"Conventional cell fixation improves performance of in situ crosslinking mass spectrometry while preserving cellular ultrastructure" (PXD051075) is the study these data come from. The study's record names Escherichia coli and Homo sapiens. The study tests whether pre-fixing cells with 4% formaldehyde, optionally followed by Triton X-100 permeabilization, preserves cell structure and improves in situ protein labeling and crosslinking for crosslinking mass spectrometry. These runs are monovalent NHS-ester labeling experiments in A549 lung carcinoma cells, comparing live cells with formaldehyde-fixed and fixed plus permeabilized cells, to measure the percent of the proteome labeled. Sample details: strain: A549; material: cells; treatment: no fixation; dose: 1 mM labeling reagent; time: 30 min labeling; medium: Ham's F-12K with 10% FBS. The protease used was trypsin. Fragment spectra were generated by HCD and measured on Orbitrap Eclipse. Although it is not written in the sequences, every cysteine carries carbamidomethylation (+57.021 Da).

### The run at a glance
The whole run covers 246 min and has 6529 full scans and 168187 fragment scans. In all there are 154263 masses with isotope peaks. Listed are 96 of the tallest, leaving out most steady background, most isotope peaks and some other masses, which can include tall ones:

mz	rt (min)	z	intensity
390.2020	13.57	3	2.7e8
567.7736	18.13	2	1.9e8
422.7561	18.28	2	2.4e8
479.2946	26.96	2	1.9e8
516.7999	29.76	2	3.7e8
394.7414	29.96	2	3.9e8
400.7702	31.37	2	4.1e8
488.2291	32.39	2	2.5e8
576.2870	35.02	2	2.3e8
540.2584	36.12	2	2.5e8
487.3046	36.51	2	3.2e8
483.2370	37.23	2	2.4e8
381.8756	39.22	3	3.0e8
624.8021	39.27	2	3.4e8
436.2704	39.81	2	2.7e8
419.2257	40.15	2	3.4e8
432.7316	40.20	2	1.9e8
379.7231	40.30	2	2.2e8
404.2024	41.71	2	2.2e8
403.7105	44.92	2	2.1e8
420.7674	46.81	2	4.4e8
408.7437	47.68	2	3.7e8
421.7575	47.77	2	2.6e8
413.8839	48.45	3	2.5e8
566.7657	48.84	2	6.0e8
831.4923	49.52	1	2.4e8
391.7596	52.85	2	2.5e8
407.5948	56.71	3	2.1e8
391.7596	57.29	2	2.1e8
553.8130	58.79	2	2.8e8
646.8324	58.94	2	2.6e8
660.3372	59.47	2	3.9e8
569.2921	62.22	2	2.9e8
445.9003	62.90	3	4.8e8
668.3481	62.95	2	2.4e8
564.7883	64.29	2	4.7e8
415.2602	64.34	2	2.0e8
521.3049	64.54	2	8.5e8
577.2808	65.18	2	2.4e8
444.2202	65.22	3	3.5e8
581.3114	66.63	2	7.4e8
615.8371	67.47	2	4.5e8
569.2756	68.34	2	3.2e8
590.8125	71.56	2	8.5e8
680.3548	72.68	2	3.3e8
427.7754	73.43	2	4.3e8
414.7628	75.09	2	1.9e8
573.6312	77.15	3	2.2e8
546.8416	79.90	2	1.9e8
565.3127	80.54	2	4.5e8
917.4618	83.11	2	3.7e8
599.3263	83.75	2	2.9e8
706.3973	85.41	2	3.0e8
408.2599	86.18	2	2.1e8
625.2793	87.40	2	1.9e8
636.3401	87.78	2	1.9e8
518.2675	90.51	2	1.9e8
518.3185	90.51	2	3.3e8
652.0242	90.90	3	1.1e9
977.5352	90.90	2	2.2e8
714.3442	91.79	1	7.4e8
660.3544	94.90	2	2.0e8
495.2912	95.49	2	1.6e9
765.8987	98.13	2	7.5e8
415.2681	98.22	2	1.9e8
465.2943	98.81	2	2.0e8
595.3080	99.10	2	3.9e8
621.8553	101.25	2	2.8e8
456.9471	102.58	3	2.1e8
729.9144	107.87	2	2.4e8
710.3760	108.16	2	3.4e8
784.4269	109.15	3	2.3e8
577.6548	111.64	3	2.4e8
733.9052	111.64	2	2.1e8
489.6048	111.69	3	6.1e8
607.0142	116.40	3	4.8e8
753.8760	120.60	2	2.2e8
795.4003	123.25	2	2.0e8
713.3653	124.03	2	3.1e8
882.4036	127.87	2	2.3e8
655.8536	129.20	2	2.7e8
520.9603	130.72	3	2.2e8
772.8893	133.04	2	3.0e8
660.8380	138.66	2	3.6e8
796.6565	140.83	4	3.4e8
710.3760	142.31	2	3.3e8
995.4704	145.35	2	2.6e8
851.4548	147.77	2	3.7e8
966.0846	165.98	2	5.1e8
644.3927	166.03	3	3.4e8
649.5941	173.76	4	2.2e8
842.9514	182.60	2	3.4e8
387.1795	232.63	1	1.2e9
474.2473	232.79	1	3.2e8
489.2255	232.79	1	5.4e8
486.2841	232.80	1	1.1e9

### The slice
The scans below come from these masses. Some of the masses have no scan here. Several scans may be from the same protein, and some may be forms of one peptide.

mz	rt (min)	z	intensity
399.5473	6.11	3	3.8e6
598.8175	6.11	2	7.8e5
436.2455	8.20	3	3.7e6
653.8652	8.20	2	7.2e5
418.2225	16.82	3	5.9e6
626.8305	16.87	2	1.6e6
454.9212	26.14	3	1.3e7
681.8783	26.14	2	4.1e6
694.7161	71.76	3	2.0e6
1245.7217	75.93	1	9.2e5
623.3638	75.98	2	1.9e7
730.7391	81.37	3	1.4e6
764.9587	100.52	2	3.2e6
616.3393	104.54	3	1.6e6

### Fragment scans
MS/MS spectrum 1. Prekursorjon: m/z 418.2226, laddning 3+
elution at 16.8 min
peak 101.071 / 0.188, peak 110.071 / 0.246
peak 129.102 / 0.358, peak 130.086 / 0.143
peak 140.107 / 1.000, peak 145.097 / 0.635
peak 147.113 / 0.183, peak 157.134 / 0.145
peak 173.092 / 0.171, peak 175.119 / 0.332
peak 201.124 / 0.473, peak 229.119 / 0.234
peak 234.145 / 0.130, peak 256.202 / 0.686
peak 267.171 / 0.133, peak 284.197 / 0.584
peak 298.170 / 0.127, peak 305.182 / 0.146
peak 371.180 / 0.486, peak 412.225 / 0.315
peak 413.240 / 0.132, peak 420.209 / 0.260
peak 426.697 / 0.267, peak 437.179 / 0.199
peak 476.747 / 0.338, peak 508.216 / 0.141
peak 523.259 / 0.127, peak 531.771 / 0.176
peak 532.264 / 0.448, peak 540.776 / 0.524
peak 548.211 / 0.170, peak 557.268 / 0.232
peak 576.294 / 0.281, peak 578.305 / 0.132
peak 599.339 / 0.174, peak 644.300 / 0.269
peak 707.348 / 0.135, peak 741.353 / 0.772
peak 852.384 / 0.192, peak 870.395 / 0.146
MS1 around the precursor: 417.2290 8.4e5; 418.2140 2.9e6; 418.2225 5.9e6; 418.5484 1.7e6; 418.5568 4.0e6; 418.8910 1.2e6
Interpretation: VK(+56.03)VEPSHDASK [90%]
Protein: Filamin-A (FLNA, P21333)
Ions assigned: 741.353 = y7 | 256.202 = a2 | 284.197 = b2 | 371.180 = y7²⁺ | 201.124 = internal VE-CO | 129.102 = y1-H2O | 644.300 = y6 | 426.697 = y8-H2O²⁺ | 420.209 = y4 | 110.071 = immonium H | 229.119 = internal VE | 557.268 = y5 | 437.179 = internal PSHD | 852.384 = y8-H2O | 147.113 = y1 | 305.182 = y3 | 870.395 = y8 | 130.086 = y1-NH3 | 508.216 = internal PSHDA | 267.171 = b2-NH3 | 413.240 = internal K(+56.03)VE | 234.145 = y2

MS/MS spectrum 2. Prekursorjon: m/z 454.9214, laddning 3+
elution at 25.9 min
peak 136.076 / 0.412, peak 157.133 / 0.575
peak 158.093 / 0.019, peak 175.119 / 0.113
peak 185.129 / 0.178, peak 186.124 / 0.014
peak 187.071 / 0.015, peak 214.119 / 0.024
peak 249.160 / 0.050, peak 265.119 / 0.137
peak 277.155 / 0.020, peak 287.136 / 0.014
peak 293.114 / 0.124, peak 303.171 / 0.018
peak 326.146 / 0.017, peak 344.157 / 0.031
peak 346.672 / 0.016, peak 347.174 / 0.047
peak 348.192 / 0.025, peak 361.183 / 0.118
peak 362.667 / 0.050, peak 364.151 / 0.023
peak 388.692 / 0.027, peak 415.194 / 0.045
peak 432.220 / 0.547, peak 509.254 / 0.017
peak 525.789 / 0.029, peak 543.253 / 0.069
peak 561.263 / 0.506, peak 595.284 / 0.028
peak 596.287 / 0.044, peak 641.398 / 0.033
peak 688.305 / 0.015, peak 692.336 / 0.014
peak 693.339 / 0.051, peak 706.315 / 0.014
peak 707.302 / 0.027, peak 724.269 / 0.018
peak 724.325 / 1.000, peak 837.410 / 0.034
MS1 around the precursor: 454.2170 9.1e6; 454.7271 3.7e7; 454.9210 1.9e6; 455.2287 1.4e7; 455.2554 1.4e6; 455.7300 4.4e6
Interpretation: VNVGAGSHPNK(+56.03)VK [20%] or VNVGAGSHPNKVK(+56.03) [15%] or none of these [65%]
Protein: Filamin-A (FLNA, P21333), if the peptide is right
Ions assigned under the best match: 641.398 = y5 | 525.789 = y10²⁺ | 214.119 = b2 | 186.124 = a2

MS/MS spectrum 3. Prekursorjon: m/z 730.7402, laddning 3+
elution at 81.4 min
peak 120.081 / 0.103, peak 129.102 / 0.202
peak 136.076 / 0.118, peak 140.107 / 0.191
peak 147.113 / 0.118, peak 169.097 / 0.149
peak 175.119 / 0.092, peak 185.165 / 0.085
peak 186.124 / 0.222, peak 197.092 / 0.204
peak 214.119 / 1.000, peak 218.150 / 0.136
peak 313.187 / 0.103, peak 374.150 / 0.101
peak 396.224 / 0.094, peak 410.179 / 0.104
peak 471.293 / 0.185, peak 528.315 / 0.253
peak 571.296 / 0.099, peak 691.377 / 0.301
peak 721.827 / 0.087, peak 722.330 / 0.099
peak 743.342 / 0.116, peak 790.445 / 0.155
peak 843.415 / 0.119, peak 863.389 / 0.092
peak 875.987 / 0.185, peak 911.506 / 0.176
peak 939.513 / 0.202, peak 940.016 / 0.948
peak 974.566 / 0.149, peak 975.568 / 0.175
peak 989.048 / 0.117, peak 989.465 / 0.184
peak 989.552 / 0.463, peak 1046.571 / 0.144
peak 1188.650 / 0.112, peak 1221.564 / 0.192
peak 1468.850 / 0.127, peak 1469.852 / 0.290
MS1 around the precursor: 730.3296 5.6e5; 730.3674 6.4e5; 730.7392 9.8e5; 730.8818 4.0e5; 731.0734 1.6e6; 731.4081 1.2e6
Interpretation: VNVGAGSHPNK(+56.03)VK(+56.03)VYGPGVAK [85%] or none of these [15%]
Protein: Filamin-A (FLNA, P21333)
Ions assigned: 214.119 = b2 | 691.377 = y7 | 528.315 = y6 | 186.124 = a2 | 197.092 = b2-NH3 | 129.102 = y1-H2O | 939.513 = y18²⁺ | 471.293 = y5 | 975.568 = y9 M+1 | 790.445 = y8 | 974.566 = y9 | 218.150 = y2 | 1468.850 = y13 | 136.076 = immonium Y | 147.113 = y1 | 989.048 = y19²⁺ | 313.187 = b3 | 396.224 = internal PNK(+56.03)

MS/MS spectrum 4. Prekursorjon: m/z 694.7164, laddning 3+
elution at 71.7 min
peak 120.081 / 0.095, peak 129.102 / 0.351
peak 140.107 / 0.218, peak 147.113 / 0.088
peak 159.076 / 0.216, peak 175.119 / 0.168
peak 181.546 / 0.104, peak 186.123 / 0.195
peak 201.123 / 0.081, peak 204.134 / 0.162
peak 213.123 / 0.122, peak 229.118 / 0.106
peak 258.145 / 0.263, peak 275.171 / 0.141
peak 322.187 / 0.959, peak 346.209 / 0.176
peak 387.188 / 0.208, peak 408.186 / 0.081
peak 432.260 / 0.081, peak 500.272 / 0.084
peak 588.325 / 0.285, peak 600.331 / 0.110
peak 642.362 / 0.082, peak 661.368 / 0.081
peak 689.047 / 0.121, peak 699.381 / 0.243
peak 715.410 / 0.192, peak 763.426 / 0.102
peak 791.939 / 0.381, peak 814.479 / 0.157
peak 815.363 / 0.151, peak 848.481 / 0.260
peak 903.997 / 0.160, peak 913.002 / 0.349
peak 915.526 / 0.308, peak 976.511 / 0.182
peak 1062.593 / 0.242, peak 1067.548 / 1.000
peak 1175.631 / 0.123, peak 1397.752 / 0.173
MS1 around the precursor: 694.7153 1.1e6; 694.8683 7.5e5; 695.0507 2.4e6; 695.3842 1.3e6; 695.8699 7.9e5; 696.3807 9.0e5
Interpretation: TGVELGKPTHFTVNAK(+56.03)AAGK [85%] or none of these [15%]
Protein: Filamin-A (FLNA, P21333)
Ions assigned: 791.939 = y15²⁺ | 129.102 = y1-H2O | 913.002 = y17²⁺ | 915.526 = y9 | 258.145 = b3 | 848.481 = y16²⁺ | 699.381 = y13²⁺ | 1062.593 = y10 | 159.076 = b2 | 387.188 = b4 | 186.123 = y2-H2O | 715.410 = y7 | 346.209 = y4 | 1397.752 = y13 | 204.134 = y2 | 903.997 = y17-H2O²⁺ | 814.479 = y8 | 275.171 = y3 | 689.047 = parent-NH3³⁺ | 600.331 = y11²⁺ | 229.118 = internal VE | 763.426 = y14²⁺ | 120.081 = immonium F | 147.113 = y1 | 500.272 = b5 | 201.123 = internal TV

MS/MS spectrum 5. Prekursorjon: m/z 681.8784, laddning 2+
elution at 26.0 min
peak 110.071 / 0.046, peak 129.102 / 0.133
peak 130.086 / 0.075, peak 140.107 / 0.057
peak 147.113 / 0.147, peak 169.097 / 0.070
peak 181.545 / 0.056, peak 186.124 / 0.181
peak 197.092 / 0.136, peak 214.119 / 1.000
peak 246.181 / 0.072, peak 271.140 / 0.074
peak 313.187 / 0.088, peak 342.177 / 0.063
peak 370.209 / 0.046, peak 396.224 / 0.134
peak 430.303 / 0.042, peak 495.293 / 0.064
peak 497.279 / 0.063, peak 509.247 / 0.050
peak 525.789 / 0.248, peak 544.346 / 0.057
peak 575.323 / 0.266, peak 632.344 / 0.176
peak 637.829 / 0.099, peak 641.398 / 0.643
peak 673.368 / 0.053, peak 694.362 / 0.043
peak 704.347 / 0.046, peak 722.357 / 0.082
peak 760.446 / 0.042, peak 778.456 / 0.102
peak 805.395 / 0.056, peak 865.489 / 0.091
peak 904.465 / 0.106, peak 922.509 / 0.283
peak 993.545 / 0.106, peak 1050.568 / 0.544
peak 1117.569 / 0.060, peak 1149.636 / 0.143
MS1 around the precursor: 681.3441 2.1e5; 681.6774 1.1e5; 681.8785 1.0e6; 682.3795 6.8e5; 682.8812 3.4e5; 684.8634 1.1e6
Compared with scan 3, the neutral mass is about 827.46 Da lighter. Shared peaks include scan 3's b2, b3 and y1. Moved by the same mass, divided by the ion's charge: scan 3's y13 to 641.398 (y5 here), y18²⁺ to 525.789 (y10²⁺ here), y19²⁺ to 575.323 (y11²⁺ here).
Interpretation: VNVGAGSHPNK(+56.03)VK [90%]
Protein: Filamin-A (FLNA, P21333)
Ions assigned: 214.119 = b2 | 641.398 = y5 | 1050.568 = y10 | 922.509 = y8 | 575.323 = y11²⁺ | 525.789 = y10²⁺ | 186.124 = a2 | 632.344 = y12²⁺ | 147.113 = y1 | 1149.636 = y11 | 197.092 = b2-NH3 | 396.224 = internal PNK(+56.03) | 129.102 = y1-H2O | 993.545 = y9 | 778.456 = y6 | 865.489 = y7 | 313.187 = b3 | 722.357 = b8 | 130.086 = y1-NH3 | 271.140 = internal NVG | 246.181 = y2 | 495.293 = internal PNK(+56.03)V | 342.177 = internal NVGA | 497.279 = y9²⁺ | 1117.569 = b11 | 544.346 = y4 | 673.368 = parent-NH3²⁺ | 704.347 = b8-H2O | 370.209 = b4 | 110.071 = immonium H | 694.362 = a8 | 430.303 = y3

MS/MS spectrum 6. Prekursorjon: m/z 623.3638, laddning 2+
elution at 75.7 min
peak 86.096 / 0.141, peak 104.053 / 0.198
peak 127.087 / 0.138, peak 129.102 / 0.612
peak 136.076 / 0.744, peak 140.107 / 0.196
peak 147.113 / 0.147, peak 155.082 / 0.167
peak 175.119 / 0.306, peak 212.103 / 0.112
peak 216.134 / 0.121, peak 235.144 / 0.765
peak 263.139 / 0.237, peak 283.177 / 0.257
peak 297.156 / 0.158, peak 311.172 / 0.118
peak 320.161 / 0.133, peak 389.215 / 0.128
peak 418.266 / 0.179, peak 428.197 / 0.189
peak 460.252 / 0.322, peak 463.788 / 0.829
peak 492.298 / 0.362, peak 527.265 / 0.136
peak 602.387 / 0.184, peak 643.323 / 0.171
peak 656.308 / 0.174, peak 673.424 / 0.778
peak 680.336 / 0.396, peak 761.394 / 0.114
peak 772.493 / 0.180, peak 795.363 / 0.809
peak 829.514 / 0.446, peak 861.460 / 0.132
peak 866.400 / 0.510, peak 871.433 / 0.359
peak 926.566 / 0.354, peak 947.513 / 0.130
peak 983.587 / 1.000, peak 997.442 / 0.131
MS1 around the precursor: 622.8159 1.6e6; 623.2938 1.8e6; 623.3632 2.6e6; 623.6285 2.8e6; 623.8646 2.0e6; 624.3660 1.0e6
Interpretation: VYGPGVAK(+56.03)TGLK [90%]
Protein: Filamin-A (FLNA, P21333)
Ions assigned: 983.587 = y10 | 463.788 = y9²⁺ | 673.424 = y6 | 235.144 = a2 | 136.076 = immonium Y | 129.102 = y1-H2O | 829.514 = y8 | 492.298 = y10²⁺ | 926.566 = y9 | 263.139 = b2 | 602.387 = y5 | 772.493 = y7 | 418.266 = y4 | 155.082 = internal GP | 147.113 = y1 | 86.096 = immonium L/I | 127.087 = internal GP-CO | 320.161 = b3 | 311.172 = internal GPGV | 212.103 = internal GPG

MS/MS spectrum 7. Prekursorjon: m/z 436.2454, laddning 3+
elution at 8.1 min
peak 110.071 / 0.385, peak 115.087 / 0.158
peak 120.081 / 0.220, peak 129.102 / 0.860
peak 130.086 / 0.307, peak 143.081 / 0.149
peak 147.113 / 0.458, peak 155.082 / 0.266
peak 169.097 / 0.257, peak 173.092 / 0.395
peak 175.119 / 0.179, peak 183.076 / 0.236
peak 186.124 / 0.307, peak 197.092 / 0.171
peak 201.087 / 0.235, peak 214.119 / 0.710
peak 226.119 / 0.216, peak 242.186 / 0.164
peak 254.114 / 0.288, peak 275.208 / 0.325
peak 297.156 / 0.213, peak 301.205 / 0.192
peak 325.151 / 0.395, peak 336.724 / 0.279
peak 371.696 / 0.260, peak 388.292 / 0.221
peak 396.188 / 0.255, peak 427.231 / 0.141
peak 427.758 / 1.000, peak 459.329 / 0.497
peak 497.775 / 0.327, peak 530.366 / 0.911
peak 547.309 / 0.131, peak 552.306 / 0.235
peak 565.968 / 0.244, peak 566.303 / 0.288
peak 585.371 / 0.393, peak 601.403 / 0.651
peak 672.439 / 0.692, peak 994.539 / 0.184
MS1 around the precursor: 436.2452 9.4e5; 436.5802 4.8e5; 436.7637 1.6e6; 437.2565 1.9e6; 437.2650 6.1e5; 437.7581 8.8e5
Relative to scan 5, the neutral mass is about 56.03 Da lighter. Shared peaks include scan 5's b2 and y1. Shifted by that mass, divided by the ion's charge: scan 5's y5 to 585.371, y10 to 994.539, y10²⁺ to 497.775, y11²⁺ to 547.309.
Interpretation: VNVGAGSHPNKVK [90%]
Protein: Filamin-A (FLNA, P21333)
Ions assigned: 129.102 = y1-H2O | 214.119 = b2 | 147.113 = y1 | 585.371 = y5 | 110.071 = immonium H | 497.775 = y10²⁺ | 130.086 = y1-NH3 | 186.124 = a2 | 994.539 = y10 | 197.092 = b2-NH3 | 547.309 = y11²⁺
Further peaks fit a co-eluting peptide: EAAAAALKK (2+), giving 201.087 = b2 | 275.208 = y2 | 388.292 = y3 | 459.329 = y4 | 530.366 = y5 | 601.403 = y6 | 672.439 = y7

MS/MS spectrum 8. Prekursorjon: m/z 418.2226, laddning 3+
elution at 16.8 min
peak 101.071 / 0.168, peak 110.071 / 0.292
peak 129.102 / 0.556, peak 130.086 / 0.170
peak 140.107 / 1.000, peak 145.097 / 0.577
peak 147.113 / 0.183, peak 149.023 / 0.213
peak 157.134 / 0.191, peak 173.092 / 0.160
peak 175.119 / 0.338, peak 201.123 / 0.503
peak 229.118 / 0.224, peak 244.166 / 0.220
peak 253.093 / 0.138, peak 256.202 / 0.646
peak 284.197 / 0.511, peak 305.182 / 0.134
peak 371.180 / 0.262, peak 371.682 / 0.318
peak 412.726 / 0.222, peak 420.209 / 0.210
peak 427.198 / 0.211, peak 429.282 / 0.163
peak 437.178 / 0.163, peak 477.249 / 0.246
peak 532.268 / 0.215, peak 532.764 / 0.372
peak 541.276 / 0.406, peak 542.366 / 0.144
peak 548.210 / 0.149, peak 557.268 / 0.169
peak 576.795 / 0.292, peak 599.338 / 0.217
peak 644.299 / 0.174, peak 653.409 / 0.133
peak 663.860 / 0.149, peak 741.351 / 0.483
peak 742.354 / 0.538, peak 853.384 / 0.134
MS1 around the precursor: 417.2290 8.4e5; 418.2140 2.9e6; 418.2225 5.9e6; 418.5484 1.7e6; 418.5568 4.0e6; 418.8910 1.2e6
The same precursor as scan 1 and at about the same time. The peaks in common include scan 1's b2, y1, y3, y4, y5, y6, y7 and y7²⁺.
Interpretation: VK(+56.03)VEPSHDASK [90%]
Protein: Filamin-A (FLNA, P21333)
Ions assigned: 256.202 = a2 | 129.102 = y1-H2O | 284.197 = b2 | 741.351 = y7 | 110.071 = immonium H | 371.180 = y7²⁺ | 420.209 = y4 | 147.113 = y1 | 644.299 = y6 | 130.086 = y1-NH3 | 557.268 = y5 | 437.178 = internal PSHD | 305.182 = y3

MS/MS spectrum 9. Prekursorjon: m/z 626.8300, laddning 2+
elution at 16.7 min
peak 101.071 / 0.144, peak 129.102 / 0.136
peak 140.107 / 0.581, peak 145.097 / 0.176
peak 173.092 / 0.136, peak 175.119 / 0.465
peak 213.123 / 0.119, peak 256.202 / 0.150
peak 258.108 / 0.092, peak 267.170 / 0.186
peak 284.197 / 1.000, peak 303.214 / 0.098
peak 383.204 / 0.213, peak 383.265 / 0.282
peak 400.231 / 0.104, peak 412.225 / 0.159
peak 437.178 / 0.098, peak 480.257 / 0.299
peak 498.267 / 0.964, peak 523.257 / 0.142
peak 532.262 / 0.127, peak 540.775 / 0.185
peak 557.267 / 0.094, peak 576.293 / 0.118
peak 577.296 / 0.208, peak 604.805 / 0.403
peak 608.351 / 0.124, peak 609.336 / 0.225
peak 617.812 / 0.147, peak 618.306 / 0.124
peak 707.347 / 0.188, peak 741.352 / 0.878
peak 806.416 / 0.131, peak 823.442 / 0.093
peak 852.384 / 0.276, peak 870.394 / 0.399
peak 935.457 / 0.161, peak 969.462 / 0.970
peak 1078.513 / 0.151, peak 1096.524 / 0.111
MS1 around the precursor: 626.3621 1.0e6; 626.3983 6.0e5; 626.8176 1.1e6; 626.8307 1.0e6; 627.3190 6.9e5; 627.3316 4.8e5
Same neutral mass as scan 1, at another charge and at about the same time. Shared peaks include that scan's b2, y5, y7 and y8.
Interpretation: VK(+56.03)VEPSHDASK [90%]
Protein: Filamin-A (FLNA, P21333)
Ions assigned: 284.197 = b2 | 969.462 = y9 | 741.352 = y7 | 870.394 = y8 | 383.265 = b3 | 852.384 = y8-H2O | 577.296 = y10²⁺ | 267.170 = b2-NH3 | 256.202 = a2 | 129.102 = y1-H2O | 437.178 = internal PSHD | 557.267 = y5

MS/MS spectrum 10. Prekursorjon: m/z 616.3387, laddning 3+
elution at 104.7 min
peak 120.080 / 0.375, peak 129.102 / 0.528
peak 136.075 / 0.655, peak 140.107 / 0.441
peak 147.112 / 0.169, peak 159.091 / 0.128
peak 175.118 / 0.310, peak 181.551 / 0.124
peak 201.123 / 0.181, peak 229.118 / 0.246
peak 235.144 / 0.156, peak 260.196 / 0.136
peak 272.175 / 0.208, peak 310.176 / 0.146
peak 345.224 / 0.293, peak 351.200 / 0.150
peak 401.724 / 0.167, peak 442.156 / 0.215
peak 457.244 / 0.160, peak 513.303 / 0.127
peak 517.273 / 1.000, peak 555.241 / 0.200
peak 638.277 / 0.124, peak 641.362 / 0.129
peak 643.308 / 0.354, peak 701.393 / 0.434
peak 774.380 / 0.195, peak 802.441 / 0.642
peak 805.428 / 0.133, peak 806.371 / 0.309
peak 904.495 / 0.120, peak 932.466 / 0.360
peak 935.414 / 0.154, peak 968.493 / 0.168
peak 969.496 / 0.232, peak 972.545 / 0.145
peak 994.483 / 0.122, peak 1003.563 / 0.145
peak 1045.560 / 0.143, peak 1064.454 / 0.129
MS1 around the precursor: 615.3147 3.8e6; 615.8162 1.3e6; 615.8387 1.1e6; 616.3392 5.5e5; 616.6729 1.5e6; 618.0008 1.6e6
Interpretation: GKLDVQFSGLTK(+56.03)GDAVR [90%]
Protein: Filamin-A (FLNA, P21333)
Ions assigned: 517.273 = y5 | 802.441 = y7 | 701.393 = y6 | 120.080 = immonium F | 175.118 = y1 | 345.224 = y3 | 229.118 = internal LD | 201.123 = internal LD-CO | 401.724 = y7²⁺ | 351.200 = y6²⁺ | 972.545 = y9 | 1045.560 = b10 | 641.362 = b6 | 513.303 = b5

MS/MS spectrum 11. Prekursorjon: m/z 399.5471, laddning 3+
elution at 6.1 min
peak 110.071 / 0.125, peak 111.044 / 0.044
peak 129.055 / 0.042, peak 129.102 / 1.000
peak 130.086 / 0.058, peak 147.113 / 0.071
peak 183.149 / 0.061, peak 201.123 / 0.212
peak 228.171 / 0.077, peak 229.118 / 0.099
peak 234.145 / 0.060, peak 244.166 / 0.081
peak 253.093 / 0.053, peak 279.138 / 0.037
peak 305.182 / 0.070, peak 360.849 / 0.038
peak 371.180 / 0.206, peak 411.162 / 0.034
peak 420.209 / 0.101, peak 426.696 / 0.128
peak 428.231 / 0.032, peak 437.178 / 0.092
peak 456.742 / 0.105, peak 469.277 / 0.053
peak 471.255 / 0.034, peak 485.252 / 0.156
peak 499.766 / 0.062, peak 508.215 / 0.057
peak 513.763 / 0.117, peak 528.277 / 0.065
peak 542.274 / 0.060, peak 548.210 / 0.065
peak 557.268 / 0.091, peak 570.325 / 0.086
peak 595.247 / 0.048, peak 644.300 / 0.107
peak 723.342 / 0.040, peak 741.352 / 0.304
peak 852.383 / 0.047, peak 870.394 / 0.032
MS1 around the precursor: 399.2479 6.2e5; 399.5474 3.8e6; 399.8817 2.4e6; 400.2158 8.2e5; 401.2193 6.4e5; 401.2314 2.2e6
Against scan 9, the neutral mass is about 56.03 Da lighter. The peaks in common include scan 9's y5, y7 and y8. Moved by the same mass: scan 9's b2 to 228.171.
Interpretation: VKVEPSHDASK [99%]
Protein: Filamin-A (FLNA, P21333)
Ions assigned: 129.102 = y1-H2O | 741.352 = y7 | 371.180 = y7²⁺ | 426.696 = y8-H2O²⁺ | 110.071 = immonium H | 644.300 = y6 | 420.209 = y4 | 437.178 = internal PSHD | 557.268 = y5 | 228.171 = b2 | 147.113 = y1 | 305.182 = y3 | 234.145 = y2 | 130.086 = y1-NH3 | 508.215 = internal PSHDA | 595.247 = internal PSHDAS | 852.383 = y8-H2O | 723.342 = y7-H2O | 279.138 = y5²⁺ | 411.162 = internal SHDA | 870.394 = y8

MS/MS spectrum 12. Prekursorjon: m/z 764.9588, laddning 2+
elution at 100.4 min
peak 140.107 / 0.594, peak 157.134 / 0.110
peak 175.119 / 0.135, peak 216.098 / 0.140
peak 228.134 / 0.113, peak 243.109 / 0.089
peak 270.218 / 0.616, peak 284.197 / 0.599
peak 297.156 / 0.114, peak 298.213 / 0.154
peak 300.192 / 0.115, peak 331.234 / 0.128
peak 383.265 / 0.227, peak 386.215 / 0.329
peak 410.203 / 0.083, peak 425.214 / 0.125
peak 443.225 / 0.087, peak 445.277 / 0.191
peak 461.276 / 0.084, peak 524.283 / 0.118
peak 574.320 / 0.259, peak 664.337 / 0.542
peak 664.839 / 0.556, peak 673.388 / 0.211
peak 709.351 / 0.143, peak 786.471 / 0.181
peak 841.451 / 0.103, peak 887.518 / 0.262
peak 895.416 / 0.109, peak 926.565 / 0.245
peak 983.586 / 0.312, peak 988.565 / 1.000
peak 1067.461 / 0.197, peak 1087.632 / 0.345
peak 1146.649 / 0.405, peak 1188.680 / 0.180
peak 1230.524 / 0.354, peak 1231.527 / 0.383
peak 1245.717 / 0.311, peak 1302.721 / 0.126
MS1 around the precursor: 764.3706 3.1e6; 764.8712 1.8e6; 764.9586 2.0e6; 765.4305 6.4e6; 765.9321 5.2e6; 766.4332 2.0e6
Interpretation: VK(+56.03)VYGPGVAKTGLK(+56.03) [30%] or VK(+56.03)VYGPGVAK(+56.03)TGLK [5%] or none of these [65%]
Protein: Filamin-A (FLNA, P21333), if the peptide is right
Ions assigned under the best match: 284.197 = b2 | 1146.649 = y11 | 983.586 = y10 | 1245.717 = y12 | 926.565 = y9 | 383.265 = b3 | 298.213 = y2-H2O | 228.134 = internal GVA

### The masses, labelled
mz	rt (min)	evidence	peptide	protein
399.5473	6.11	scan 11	VKVEPSHDASK	FLNA
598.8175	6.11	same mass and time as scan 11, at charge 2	VKVEPSHDASK	FLNA
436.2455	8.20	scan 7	VNVGAGSHPNKVK	FLNA
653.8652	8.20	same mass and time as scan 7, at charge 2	VNVGAGSHPNKVK	FLNA
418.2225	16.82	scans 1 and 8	VK(+56.03)VEPSHDASK	FLNA
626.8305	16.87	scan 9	VK(+56.03)VEPSHDASK	FLNA
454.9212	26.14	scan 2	VNVGAGSHPNK(+56.03)VK (only a guess)	FLNA, if the peptide is right
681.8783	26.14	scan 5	VNVGAGSHPNK(+56.03)VK	FLNA
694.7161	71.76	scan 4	TGVELGKPTHFTVNAK(+56.03)AAGK	FLNA
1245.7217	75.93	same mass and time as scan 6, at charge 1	VYGPGVAK(+56.03)TGLK	FLNA
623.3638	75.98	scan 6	VYGPGVAK(+56.03)TGLK	FLNA
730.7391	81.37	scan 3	VNVGAGSHPNK(+56.03)VK(+56.03)VYGPGVAK	FLNA
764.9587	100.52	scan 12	VK(+56.03)VYGPGVAKTGLK(+56.03) (only a guess)	FLNA, if the peptide is right
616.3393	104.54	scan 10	GKLDVQFSGLTK(+56.03)GDAVR	FLNA

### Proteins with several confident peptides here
- Scans 1, 3, 4, 5, 6, 7, 8, 9, 10 and 11: 6 peptides of Filamin-A (FLNA, P21333). These scans cover residues 761-785, 864-874 and 885-921 of its 2647 residues. Scans 2 and 12 may belong here too.